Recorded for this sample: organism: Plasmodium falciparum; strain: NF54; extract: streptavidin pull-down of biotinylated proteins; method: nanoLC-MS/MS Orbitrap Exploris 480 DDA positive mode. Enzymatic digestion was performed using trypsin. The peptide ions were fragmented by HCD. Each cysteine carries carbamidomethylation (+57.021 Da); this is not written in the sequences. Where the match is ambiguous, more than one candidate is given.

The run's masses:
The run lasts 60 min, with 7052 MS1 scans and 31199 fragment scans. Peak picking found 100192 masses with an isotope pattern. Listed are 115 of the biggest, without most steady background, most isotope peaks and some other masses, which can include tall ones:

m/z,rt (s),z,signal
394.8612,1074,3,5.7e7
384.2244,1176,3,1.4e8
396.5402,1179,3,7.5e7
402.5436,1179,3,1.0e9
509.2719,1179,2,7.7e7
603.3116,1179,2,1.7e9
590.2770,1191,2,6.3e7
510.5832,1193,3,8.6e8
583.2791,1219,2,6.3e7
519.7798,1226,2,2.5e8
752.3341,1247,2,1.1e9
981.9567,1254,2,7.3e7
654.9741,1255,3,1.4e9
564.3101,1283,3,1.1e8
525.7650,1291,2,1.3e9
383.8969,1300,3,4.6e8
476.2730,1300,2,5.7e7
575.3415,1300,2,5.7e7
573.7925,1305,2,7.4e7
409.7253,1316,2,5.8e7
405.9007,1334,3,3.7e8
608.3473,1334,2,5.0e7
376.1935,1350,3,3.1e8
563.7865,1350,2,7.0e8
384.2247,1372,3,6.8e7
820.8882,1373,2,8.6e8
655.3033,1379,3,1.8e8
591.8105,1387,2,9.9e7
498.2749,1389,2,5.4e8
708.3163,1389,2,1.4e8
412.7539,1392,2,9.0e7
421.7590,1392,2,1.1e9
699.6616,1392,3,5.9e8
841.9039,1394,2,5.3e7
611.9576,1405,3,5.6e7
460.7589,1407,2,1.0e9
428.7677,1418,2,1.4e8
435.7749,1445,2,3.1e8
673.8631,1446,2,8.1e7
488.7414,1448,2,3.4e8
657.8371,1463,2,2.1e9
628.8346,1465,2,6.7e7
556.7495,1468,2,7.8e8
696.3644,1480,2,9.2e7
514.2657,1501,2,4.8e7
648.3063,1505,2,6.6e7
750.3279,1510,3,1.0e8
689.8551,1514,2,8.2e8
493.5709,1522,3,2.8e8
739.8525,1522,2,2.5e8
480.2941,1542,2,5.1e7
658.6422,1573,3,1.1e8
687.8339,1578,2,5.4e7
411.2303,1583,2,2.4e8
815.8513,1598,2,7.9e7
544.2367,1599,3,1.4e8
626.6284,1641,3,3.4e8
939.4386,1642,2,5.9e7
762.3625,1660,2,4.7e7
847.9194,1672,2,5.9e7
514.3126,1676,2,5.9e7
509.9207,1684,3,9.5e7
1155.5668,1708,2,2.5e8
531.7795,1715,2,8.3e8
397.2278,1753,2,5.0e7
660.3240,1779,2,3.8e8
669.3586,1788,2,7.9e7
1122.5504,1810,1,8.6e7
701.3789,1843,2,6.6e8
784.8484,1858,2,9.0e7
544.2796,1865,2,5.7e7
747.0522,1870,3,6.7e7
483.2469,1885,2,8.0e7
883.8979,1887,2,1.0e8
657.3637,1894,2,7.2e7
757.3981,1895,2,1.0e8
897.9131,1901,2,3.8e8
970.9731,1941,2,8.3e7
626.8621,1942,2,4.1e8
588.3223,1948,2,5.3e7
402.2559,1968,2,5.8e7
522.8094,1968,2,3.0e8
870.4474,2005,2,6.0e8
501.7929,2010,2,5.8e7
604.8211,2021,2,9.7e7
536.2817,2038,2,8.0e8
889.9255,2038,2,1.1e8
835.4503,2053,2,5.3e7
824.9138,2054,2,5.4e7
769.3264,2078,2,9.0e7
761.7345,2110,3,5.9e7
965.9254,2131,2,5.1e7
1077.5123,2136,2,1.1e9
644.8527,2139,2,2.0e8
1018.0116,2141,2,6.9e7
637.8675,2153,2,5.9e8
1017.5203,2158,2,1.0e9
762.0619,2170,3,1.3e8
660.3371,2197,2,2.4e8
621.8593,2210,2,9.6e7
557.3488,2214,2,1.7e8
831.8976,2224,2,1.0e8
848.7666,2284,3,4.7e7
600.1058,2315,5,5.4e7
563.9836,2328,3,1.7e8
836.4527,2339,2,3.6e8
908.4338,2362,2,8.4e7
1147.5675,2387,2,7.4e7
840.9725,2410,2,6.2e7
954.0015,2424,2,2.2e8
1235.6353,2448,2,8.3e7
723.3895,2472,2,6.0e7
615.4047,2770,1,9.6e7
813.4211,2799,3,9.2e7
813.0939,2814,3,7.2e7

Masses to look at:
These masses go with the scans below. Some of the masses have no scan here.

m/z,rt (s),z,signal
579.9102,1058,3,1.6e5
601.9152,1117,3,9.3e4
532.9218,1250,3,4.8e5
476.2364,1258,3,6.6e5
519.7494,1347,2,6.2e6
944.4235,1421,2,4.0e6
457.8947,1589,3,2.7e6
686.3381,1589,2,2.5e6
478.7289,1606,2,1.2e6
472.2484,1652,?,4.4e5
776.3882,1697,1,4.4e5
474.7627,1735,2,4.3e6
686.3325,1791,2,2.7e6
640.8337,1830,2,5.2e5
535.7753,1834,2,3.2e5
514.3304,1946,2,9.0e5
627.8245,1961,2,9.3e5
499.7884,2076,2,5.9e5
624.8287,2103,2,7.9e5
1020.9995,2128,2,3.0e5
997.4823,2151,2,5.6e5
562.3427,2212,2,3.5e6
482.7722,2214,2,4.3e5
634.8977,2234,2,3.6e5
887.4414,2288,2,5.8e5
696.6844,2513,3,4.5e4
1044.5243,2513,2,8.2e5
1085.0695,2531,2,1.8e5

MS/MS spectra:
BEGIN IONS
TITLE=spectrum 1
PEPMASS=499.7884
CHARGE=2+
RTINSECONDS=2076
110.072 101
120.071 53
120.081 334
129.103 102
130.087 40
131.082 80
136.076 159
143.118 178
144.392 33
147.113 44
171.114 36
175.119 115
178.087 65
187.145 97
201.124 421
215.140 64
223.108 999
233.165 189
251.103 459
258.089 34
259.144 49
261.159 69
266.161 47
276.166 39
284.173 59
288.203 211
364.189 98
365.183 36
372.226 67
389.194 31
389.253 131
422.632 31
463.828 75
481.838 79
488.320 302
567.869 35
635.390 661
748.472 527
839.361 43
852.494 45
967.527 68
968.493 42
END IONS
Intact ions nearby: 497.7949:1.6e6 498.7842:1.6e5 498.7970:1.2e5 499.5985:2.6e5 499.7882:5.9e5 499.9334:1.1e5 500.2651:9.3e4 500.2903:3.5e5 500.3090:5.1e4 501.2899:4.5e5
Annotated peaks: a2 = 223.108; y5 = 635.390; y6 = 748.472; b2 = 251.103; immonium F = 120.081; y4 = 488.320; int(LF-CO) = 233.165; immonium Y = 136.076; y3 = 389.253; y1 = 175.119; b3 = 364.189; int(LT-CO) = 187.145; int(LF) = 261.159; y3-NH3 = 372.226; int(LT) = 215.140; y2-NH3 = 259.144; y2 = 276.166
Candidate sequences:
#1 SYLFVLTR (prob. 0.99)

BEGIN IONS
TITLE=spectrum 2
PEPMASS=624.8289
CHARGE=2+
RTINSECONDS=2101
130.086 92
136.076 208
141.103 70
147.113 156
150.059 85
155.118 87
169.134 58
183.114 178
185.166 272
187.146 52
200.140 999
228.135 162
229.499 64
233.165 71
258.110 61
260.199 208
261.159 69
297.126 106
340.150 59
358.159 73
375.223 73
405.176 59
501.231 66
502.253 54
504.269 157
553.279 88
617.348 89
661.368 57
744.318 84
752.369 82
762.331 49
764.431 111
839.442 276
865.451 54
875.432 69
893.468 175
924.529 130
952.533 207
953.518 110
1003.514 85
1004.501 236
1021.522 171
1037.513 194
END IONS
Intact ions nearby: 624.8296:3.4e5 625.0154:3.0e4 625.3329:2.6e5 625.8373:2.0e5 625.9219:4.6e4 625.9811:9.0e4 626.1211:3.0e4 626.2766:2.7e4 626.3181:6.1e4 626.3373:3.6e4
Annotated peaks: a2 = 200.140; y8-NH3 = 1004.501; y2 = 260.199; y7 = 893.468; y8 = 1021.522; b2 = 228.135; y4 = 504.269; y1 = 147.113; y6 = 764.431; y1-NH3 = 130.086; y5 = 617.348; y8-H2O = 1003.514; int(IED) = 358.159; y3 = 375.223; int(FI-CO) = 233.165; int(FI) = 261.159; int(QE) = 258.110; int(QEF) = 405.176; int(IED-H2O) = 340.150; y8-H2O++ = 502.253
Candidate sequences:
#1 NIQEFIEDIK (prob. 0.99)

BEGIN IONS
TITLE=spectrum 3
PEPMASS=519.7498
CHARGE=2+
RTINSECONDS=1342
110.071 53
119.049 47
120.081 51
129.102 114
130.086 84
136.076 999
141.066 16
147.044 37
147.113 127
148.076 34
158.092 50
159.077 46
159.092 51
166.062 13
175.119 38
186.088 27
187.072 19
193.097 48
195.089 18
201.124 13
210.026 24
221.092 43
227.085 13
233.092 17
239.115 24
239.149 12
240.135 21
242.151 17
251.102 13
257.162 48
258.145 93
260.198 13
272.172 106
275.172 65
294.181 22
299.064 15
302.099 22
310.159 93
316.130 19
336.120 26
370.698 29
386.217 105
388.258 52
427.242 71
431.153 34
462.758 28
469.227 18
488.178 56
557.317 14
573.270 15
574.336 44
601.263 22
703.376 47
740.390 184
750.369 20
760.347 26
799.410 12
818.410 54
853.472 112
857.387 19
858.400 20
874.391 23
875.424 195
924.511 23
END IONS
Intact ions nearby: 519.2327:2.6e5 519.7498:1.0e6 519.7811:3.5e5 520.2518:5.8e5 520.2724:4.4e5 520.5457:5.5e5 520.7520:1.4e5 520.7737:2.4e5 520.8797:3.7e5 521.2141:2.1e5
Annotated peaks: immonium Y = 136.076; y7 = 875.424; y1 = 147.113; y1-H2O = 129.102; y2-NH3 = 258.145; y1-NH3 = 130.086; y2 = 275.172; int(GDEW) = 488.178; y6 = 818.410; y3 = 388.258; immonium W = 159.092; y2-H2O = 257.162; a2 = 193.097; y5 = 703.376; y4 = 574.336; b2 = 221.092; b3 = 336.120; int(GDE) = 302.099; y7-NH3 = 858.400; int(EW) = 316.130; int(IQ) = 242.151; y4-NH3 = 557.317
Candidate sequences:
#1 YGDEWIQK (prob. 0.99)

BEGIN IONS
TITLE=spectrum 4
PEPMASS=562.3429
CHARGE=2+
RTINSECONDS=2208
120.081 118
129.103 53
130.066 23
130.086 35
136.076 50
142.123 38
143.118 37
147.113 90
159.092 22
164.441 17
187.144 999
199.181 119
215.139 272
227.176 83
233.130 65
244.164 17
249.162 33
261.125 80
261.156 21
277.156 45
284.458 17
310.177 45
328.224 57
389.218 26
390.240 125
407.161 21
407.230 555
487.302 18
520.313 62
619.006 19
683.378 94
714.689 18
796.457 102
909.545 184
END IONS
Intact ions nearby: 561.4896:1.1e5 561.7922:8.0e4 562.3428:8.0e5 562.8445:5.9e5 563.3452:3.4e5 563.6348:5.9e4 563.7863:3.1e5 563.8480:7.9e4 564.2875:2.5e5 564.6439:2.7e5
Annotated peaks: a2 = 187.144; y3 = 407.230; b2 = 215.139; y7 = 909.545; int(LIY) = 390.240; int(IL-CO) = 199.181; y6 = 796.457; y5 = 683.378; y1 = 147.113; int(IL) = 227.176; int(PY) = 261.125; int(PY-CO) = 233.130; y4 = 520.313; b3 = 328.224; y1-H2O = 129.103; immonium Y = 136.076; int(IY) = 277.156; y2 = 310.177; y1-NH3 = 130.086; int(IY-CO) = 249.162; y3-H2O = 389.218
Candidate sequences:
#1 TILIYIPYK (prob. 0.99)

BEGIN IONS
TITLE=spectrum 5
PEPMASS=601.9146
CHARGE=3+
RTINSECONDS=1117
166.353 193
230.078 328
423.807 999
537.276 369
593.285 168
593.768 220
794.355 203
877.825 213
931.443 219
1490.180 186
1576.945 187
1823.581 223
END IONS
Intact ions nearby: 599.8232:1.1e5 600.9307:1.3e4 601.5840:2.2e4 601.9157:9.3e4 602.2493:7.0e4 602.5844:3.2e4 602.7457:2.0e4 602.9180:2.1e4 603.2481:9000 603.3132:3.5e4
Annotated peaks: y4 = 537.276; b2 = 230.078; y6 = 794.355
Candidate sequences:
#1 DNLDDAHNDPCEFNK (prob. 0.60)

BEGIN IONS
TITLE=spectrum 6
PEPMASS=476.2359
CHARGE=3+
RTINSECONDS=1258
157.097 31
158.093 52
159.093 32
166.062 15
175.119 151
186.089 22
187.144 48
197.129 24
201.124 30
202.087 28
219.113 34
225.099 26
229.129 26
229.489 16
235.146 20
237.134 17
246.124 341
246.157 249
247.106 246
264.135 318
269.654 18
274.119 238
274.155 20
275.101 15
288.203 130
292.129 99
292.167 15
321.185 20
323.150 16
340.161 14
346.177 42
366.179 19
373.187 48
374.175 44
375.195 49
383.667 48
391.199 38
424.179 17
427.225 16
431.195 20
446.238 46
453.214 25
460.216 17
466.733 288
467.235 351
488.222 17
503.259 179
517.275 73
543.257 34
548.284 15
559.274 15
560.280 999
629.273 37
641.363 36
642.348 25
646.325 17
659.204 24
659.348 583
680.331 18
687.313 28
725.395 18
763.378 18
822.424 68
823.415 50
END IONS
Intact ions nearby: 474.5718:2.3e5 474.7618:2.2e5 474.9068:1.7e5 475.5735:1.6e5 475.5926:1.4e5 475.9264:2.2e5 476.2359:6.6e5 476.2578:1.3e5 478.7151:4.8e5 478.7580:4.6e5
Annotated peaks: y1 = 175.119; y2 = 288.203; y4 = 517.275; y1-NH3 = 158.093; b7++ = 391.199; a2 = 201.124; b4 = 453.214; b3 = 366.179; b6 = 680.331; b7-H2O = 763.378; y5 = 646.325; b5-H2O = 548.284
Candidate sequences:
#1 DLHSLNTENDIR (prob. 0.90)

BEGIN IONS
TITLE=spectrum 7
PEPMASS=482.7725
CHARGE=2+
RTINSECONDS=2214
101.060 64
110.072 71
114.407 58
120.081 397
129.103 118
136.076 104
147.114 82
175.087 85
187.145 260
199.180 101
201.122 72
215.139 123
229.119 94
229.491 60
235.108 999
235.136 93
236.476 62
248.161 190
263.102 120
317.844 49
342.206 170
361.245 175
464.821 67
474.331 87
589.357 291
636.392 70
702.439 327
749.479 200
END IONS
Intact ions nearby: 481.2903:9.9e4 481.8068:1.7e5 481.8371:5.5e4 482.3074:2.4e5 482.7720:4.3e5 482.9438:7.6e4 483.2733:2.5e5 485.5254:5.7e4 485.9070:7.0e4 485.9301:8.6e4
Annotated peaks: a2 = 235.108; immonium F = 120.081; y6 = 702.439; y5 = 589.357; int(LT-CO) = 187.145; y2 = 248.161; y3 = 361.245; int(IDI) = 342.206; int(LT) = 215.139; b2 = 263.102; y1-H2O = 129.103; int(ID) = 229.119; y4 = 474.331; y1 = 147.114; int(ID-CO) = 201.122
Candidate sequences:
#1 DFIDILTK (prob. 0.99)

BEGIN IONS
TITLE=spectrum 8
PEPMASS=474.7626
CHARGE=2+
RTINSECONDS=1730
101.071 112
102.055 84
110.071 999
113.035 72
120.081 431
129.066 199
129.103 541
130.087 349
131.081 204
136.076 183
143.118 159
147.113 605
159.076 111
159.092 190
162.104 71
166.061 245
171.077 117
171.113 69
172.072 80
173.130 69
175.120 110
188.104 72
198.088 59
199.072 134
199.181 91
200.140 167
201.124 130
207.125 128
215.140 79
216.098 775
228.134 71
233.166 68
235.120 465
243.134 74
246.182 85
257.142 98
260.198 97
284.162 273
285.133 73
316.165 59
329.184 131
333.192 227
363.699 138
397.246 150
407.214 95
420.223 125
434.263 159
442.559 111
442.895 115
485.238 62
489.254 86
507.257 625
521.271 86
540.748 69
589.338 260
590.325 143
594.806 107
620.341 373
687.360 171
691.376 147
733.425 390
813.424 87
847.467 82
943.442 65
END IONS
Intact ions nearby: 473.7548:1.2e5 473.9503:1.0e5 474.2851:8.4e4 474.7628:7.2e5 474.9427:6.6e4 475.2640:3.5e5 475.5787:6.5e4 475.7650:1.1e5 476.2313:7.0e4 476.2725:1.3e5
Annotated peaks: b2 = 216.098; y4 = 507.257; y1 = 147.113; y1-H2O = 129.103; y6 = 733.425; y5 = 620.341; y1-NH3 = 130.087; y2 = 333.192; immonium W = 159.092; b2-NH3 = 199.072; b3 = 329.184; y3 = 420.223; y7 = 847.467; a2 = 188.104; b2-H2O = 198.088; y2-NH3 = 316.165
Candidate sequences:
#1 TNLLSSWK (prob. 0.99)

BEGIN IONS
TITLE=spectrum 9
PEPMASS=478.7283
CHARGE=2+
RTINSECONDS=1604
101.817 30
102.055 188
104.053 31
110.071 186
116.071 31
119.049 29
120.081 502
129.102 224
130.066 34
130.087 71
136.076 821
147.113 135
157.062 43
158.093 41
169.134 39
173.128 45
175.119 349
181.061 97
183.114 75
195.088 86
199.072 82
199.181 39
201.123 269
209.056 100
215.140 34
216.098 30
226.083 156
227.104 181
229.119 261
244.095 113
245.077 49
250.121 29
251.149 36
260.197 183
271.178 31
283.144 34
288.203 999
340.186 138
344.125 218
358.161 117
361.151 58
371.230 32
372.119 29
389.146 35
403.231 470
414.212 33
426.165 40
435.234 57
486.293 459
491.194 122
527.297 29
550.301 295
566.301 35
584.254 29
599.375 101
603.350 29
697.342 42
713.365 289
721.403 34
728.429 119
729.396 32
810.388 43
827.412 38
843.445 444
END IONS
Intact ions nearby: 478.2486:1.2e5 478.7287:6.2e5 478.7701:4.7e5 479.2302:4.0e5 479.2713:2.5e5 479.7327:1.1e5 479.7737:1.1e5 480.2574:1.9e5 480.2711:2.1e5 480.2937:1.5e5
Annotated peaks: y2 = 288.203; immonium Y = 136.076; immonium F = 120.081; y3 = 403.231; y1 = 175.119; y4 = 550.301; y5 = 713.365; a1 = 102.055; b2-H2O = 226.083; b2 = 244.095; y6-NH3 = 810.388; y1-NH3 = 158.093; int(YFD) = 426.165; y6 = 827.412; b3-H2O = 389.146; y6++ = 414.212; y2-NH3 = 271.178; a2 = 216.098
Candidate sequences:
#1 ENYFDIR (prob. 0.99)
Likely co-fragmented peptide: IDELPEIK (2+, m/z 478.77): y1 = 147.113; b2 = 229.119; y2 = 260.197; b3 = 358.161; y4 = 486.293; y5 = 599.375; b6 = 697.342; y7 = 843.445

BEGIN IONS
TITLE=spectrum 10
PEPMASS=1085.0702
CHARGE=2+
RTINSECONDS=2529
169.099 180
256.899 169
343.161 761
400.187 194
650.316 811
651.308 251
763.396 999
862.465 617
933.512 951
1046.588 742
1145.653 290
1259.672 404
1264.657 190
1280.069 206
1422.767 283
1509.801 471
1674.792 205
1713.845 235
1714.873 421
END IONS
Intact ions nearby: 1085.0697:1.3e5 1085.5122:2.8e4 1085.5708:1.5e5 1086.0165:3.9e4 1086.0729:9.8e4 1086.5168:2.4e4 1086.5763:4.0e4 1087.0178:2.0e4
Annotated peaks: y8 = 763.396; y10 = 933.512; y7 = 650.316; b3 = 343.161; y11 = 1046.588; y9 = 862.465; y15 = 1509.801; y12 = 1145.653; y14 = 1422.767; int(NDLG) = 400.187
Candidate sequences:
#1 LNDLGFSYNVIAVLGSQSSGK (prob. 0.99)

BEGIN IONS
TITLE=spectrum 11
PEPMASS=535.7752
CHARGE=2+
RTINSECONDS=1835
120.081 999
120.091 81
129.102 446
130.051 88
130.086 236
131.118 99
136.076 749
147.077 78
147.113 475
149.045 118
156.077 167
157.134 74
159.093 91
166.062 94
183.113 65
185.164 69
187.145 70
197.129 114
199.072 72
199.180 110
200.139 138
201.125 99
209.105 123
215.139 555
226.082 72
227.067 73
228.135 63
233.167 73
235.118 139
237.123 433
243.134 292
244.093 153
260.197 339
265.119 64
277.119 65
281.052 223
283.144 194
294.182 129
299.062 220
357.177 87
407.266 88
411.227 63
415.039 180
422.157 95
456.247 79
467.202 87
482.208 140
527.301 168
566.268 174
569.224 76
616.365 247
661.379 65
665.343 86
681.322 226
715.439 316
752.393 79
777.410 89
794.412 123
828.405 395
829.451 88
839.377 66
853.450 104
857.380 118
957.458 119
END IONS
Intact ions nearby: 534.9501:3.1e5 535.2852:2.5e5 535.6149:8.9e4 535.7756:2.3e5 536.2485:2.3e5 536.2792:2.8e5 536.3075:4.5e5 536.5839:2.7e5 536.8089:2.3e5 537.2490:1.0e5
Annotated peaks: immonium F = 120.081; immonium Y = 136.076; a2 = 215.139; y1 = 147.113; y1-H2O = 129.102; y2 = 260.197; b2 = 243.134; y1-NH3 = 130.086; y7 = 957.458; int(EYE) = 422.157; y3 = 407.266; int(YEEF) = 569.224
Candidate sequences:
#1 LEYEEFLK (prob. 0.99)
Likely co-fragmented peptide: QDIVNEIIK (2+, m/z 536.31): b2 = 244.093; b3 = 357.177; b4 = 456.247; y5 = 616.365; y6 = 715.439

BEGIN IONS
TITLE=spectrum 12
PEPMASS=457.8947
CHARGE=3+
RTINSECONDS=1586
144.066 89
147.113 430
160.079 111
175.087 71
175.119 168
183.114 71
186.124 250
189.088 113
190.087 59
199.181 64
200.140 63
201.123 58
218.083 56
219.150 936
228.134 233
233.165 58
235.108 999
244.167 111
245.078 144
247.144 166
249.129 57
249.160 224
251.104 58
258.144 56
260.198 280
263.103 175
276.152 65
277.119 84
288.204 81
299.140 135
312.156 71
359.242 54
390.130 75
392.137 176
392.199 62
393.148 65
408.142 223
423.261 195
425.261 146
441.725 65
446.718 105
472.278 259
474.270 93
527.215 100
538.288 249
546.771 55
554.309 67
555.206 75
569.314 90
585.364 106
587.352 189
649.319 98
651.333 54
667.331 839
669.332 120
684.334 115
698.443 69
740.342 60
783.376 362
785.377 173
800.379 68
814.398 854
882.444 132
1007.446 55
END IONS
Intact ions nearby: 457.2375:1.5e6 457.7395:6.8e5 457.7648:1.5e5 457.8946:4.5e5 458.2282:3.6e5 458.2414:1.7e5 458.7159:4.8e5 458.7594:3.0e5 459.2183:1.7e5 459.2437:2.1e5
Annotated peaks: a2 = 235.108; y6 = 783.376; b2 = 263.103; y1 = 175.119; y3 = 425.261; y7 = 882.444; int(FLNV) = 474.270; y2 = 288.204; y4 = 554.309; y7++ = 441.725; y9-NH3++ = 546.771
Candidate sequences:
#1 DFLNVDNEHIR (prob. 0.98)
Likely co-fragmented peptide: VFEDYLK (2+, m/z 457.24): y1 = 147.113; b2 = 247.144; y2 = 260.198; y3 = 423.261; y4 = 538.288; y5 = 667.331; y6 = 814.398

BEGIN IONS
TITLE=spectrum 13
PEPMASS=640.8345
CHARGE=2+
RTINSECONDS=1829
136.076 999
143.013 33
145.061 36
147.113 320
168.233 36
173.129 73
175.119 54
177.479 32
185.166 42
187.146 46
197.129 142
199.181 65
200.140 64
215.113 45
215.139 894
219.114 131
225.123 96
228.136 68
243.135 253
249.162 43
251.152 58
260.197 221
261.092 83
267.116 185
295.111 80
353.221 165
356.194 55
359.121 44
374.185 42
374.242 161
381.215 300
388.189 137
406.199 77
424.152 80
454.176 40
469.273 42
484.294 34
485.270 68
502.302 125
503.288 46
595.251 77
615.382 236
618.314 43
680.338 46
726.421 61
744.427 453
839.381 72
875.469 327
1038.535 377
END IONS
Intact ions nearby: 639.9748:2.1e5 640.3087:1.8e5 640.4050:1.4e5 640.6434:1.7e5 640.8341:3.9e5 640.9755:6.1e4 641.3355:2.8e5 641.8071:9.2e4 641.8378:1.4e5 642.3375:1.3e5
Annotated peaks: immonium Y = 136.076; a2 = 215.139; y6 = 744.427; y8 = 1038.535; y7 = 875.469; y1 = 147.113; b2 = 243.135; y5 = 615.382; y2 = 260.197; int(YM-CO) = 267.116; y3 = 374.242; b3-H2O = 388.189; y4 = 502.302; b2-H2O = 225.123; int(ME) = 261.092; int(YM) = 295.111; int(YME) = 424.152; b3 = 406.199; int(NI) = 228.136; y4-NH3 = 485.270; int(NI-CO) = 200.140; y6-H2O = 726.421; int(LQN) = 356.194
Candidate sequences:
#1 EIYMELQNIK (prob. 0.99)

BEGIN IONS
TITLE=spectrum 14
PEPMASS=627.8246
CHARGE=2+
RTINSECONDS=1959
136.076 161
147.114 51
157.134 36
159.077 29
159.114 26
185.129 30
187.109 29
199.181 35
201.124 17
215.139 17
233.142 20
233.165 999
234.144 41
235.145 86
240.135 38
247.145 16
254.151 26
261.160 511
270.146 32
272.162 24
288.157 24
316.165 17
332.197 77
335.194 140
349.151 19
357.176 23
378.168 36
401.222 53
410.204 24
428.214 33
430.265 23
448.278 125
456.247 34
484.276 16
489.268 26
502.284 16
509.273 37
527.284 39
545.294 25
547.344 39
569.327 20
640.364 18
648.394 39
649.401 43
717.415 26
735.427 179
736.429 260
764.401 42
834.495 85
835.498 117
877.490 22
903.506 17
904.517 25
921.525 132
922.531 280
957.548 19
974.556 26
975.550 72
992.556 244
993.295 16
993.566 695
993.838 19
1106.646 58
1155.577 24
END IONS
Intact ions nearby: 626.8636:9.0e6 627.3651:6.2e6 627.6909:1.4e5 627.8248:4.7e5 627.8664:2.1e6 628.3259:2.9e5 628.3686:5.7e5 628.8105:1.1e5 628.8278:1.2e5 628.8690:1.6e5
Annotated peaks: y2 = 261.160; immonium Y = 136.076; a2 = 235.145; y1 = 147.114; y6 = 764.401; b3 = 378.168; y4 = 489.268; y9 = 1155.577; y7 = 877.490
Candidate sequences:
#1 VYDLFQDINK (prob. 0.99)
Likely co-fragmented peptide: FLASVSTVLTSK (2+, m/z 626.86): y2 = 234.144; b3 = 332.197; y3 = 335.194; y4 = 448.278; y6 = 648.394; y7 = 735.427; y8 = 834.495

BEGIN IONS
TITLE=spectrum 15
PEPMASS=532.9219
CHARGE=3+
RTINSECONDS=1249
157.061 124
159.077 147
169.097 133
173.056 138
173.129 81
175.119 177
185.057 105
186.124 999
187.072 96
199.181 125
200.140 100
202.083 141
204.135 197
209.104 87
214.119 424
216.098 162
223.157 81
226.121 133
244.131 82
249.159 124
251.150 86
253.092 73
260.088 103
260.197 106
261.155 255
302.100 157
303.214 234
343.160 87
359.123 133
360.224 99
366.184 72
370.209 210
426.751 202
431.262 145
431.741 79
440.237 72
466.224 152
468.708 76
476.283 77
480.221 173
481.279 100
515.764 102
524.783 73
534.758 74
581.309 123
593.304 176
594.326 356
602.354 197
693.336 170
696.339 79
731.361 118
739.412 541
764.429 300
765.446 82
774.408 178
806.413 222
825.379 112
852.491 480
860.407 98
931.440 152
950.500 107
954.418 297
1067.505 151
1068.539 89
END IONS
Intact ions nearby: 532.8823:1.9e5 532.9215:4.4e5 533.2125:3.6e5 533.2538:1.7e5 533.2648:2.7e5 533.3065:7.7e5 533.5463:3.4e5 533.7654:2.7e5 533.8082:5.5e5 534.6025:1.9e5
Annotated peaks: y7 = 954.418; y2 = 303.214; y1 = 175.119; y8 = 1067.505; b2 = 202.083; y4 = 581.309; y6 = 825.379; b2-NH3 = 185.057; y5 = 696.339; y7-H2O++ = 468.708
Candidate sequences:
#1 SNTNLIEEDYDKR (prob. 0.90)

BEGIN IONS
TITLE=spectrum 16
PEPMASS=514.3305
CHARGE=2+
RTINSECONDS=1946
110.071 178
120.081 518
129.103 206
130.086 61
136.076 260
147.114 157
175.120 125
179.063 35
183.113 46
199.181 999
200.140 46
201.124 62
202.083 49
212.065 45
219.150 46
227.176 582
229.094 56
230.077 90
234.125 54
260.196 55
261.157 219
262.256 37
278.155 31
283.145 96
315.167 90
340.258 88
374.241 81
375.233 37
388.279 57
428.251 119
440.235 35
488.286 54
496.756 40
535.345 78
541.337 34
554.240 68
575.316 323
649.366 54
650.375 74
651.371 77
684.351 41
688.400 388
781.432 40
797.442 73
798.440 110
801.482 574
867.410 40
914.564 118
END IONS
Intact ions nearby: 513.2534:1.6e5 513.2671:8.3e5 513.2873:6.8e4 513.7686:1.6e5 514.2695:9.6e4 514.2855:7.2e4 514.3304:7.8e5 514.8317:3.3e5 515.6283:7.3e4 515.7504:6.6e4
Annotated peaks: a2 = 199.181; b2 = 227.176; y7 = 801.482; y6 = 688.400; y5 = 575.316; y2 = 261.157; y1-H2O = 129.103; y1 = 147.114; int(LLSN) = 428.251; y8 = 914.564; int(LSN) = 315.167; b3 = 340.258; y3 = 374.241; int(LS) = 201.124; y1-NH3 = 130.086; y4 = 488.286; int(SN) = 202.083; int(LS-H2O) = 183.113
Candidate sequences:
#1 LLLLSNINK (prob. 0.99)

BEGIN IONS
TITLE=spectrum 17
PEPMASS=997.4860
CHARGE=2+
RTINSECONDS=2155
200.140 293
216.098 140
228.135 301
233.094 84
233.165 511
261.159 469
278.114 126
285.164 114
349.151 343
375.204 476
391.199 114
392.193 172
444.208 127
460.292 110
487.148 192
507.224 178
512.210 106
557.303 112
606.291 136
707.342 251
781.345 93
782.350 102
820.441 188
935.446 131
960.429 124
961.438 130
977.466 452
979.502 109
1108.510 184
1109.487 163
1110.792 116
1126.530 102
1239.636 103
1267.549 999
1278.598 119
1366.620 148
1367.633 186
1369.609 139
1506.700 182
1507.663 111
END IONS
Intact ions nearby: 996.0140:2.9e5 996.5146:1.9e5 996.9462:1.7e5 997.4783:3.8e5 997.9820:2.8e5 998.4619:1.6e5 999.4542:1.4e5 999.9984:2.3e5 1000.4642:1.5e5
Annotated peaks: a2 = 233.165; b3 = 375.204; b2 = 261.159; y6 = 707.342; y13 = 1506.700; y4 = 507.224; y3 = 392.193; y5 = 606.291; y8 = 935.446; y11 = 1278.598
Candidate sequences:
#1 FLNINNDDIDITVDNMK (prob. 0.99)

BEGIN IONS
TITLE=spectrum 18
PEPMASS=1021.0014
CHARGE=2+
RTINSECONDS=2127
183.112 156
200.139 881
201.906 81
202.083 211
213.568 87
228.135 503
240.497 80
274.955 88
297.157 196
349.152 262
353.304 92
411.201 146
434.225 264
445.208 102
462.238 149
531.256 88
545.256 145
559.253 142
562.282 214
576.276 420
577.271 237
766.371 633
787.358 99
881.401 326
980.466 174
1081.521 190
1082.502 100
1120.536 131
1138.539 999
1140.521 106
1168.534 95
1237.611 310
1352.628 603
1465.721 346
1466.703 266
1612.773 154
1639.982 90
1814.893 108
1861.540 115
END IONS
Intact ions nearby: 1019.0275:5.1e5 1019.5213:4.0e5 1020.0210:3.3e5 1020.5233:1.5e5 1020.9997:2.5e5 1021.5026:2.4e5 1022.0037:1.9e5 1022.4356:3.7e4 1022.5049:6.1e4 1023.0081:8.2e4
Annotated peaks: y11 = 1138.539; a2 = 200.139; y7 = 766.371; y13 = 1352.628; b2 = 228.135; b5 = 576.276; y14 = 1465.721; y8 = 881.401; y12 = 1237.611; y4 = 434.225; int(SNF) = 349.152; y5 = 562.282; int(SN) = 202.083; b3-H2O = 297.157; y10 = 1081.521; y9 = 980.466; y15 = 1612.773; int(ISNF) = 462.238; b4-H2O = 411.201; y5-NH3 = 545.256; b5-NH3 = 559.253; y11-H2O = 1120.536; b7-NH3 = 787.358
Candidate sequences:
#1 NISNFIDVGTVDGFQGTEK (prob. 0.99)

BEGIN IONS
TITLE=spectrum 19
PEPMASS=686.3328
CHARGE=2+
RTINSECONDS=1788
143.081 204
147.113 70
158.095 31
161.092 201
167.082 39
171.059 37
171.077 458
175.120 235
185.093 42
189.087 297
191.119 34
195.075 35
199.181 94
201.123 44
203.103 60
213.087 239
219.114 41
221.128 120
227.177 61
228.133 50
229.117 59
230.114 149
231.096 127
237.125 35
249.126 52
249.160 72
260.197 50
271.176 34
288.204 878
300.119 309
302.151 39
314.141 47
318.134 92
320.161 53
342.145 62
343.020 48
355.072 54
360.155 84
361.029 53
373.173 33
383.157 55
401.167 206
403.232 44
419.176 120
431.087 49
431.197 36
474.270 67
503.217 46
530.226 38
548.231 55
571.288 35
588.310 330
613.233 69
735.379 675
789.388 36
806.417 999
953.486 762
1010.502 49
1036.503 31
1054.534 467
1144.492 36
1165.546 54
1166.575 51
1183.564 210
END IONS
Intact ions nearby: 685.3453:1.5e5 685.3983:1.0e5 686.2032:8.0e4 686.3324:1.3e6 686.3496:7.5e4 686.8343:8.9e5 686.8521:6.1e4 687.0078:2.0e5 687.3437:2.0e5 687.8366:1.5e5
Annotated peaks: y7 = 806.417; y2 = 288.204; y8 = 953.486; y6 = 735.379; y9 = 1054.534; b2-H2O = 171.077; y5 = 588.310; b3-H2O = 300.119; b2 = 189.087; int(TE-H2O) = 213.087; y1 = 175.120; b4-H2O = 401.167; a2 = 161.092; int(TE) = 231.096; int(TF-CO) = 221.128; b4 = 419.176; b3 = 318.134; y4 = 474.270; int(TE-CO) = 203.103; int(DI) = 229.117; b5-H2O = 548.231; int(TFA) = 320.161; int(TF) = 249.126; int(DI-CO) = 201.123; y3 = 403.232; int(FA) = 219.114; int(TFA-H2O) = 302.151; y7-NH3 = 789.388; y5-NH3 = 571.288; y2-NH3 = 271.176; int(FA-CO) = 191.119; y1-NH3 = 158.095
Candidate sequences:
#1 STETFAFNADIR (prob. 0.99)

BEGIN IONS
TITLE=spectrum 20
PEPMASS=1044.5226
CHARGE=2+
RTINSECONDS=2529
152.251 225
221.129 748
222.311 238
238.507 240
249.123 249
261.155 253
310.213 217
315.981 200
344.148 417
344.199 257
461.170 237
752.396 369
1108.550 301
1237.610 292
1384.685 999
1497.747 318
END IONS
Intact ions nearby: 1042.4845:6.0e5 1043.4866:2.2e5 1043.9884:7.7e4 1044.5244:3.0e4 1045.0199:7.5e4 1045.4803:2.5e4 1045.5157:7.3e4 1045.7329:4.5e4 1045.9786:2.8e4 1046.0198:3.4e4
Annotated peaks: y11 = 1384.685; a2 = 221.129; y6 = 752.396; y12 = 1497.747; y9 = 1108.550; y10 = 1237.610; y3-H2O = 344.199; y2 = 261.155; b2 = 249.123; b4-NH3 = 461.170
Candidate sequences:
#1 TFNDLIFENEINYLTNK (prob. 0.90)

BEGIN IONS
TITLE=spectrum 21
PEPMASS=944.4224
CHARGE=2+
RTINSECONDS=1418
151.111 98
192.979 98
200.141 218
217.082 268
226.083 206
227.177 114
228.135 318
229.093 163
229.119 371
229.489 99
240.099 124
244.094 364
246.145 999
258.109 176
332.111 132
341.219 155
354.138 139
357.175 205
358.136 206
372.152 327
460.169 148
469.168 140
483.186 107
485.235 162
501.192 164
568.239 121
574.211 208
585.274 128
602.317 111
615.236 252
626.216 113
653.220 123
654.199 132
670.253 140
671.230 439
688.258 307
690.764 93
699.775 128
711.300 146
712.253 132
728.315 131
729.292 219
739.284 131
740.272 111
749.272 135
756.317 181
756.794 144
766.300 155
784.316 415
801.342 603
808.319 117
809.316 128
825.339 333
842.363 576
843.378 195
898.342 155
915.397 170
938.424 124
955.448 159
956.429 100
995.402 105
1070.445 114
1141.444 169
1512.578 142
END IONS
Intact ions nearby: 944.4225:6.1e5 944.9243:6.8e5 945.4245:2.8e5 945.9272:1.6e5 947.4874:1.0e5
Annotated peaks: y2 = 246.145; b7 = 801.342; b6-NH3 = 671.230; b7-NH3 = 784.316; y2-NH3 = 229.119; int(NEQ) = 372.152; y2-H2O = 228.135; b6 = 688.258; b2 = 217.082; b5 = 574.211; int(DQN) = 358.136; b8 = 915.397; b10-NH3 = 1141.444; int(QENI) = 485.235; y8-H2O = 955.448; y3-H2O = 341.219; b4 = 460.169; b13-NH3 = 1512.578; b6-H2O = 670.253; b3 = 332.111; y5 = 602.317; y8-NH3 = 956.429
Candidate sequences:
#1 SEDQNNINNEQENILN (prob. 0.99)

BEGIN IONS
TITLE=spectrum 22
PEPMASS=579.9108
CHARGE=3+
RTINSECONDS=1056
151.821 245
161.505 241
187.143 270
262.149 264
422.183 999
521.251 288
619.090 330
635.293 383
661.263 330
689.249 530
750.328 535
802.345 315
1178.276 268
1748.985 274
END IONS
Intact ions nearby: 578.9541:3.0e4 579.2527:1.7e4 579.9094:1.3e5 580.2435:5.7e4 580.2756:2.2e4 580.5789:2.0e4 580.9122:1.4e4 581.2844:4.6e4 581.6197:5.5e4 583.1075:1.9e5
Annotated peaks: y3 = 422.183; y6 = 750.328; b6 = 689.249; y5 = 635.293; a6 = 661.263; b7 = 802.345; y4 = 521.251; y2 = 262.149
Candidate sequences:
#1 YDHSDALGEDNVCSR (prob. 0.99)

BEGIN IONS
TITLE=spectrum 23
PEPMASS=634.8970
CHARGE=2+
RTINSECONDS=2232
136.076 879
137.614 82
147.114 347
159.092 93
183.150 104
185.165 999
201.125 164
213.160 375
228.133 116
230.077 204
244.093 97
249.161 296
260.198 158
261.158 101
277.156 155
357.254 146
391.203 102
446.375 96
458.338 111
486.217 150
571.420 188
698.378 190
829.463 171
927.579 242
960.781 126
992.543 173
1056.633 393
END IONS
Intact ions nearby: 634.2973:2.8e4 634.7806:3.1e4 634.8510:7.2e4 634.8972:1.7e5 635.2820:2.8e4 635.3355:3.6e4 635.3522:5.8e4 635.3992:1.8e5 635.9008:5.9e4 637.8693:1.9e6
Annotated peaks: a2 = 185.165; y9 = 1056.633; b2 = 213.160; y1 = 147.114; y8 = 927.579; b6 = 698.378; y5 = 571.420; y2 = 260.198; y4 = 458.338; int(EN) = 244.093
Candidate sequences:
#1 IVENEILVVLK (prob. 0.99)

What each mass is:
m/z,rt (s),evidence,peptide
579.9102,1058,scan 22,YDHSDALGEDNVCSR
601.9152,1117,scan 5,DNLDDAHNDPCEFNK (uncertain)
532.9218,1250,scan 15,SNTNLIEEDYDKR
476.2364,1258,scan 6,DLHSLNTENDIR
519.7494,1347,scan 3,YGDEWIQK
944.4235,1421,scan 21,SEDQNNINNEQENILN
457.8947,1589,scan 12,DFLNVDNEHIR
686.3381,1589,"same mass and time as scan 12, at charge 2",DFLNVDNEHIR
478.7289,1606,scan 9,ENYFDIR
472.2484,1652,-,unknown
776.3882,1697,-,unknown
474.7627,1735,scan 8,TNLLSSWK
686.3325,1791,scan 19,STETFAFNADIR
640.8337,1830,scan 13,EIYMELQNIK
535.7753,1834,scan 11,LEYEEFLK
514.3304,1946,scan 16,LLLLSNINK
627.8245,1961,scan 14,VYDLFQDINK
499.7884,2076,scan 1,SYLFVLTR
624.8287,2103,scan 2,NIQEFIEDIK
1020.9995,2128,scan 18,NISNFIDVGTVDGFQGTEK
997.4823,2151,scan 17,FLNINNDDIDITVDNMK
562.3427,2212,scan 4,TILIYIPYK
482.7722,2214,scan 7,DFIDILTK
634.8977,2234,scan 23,IVENEILVVLK
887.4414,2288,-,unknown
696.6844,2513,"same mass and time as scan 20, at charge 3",TFNDLIFENEINYLTNK
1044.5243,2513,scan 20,TFNDLIFENEINYLTNK
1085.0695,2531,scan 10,LNDLGFSYNVIAVLGSQSSGK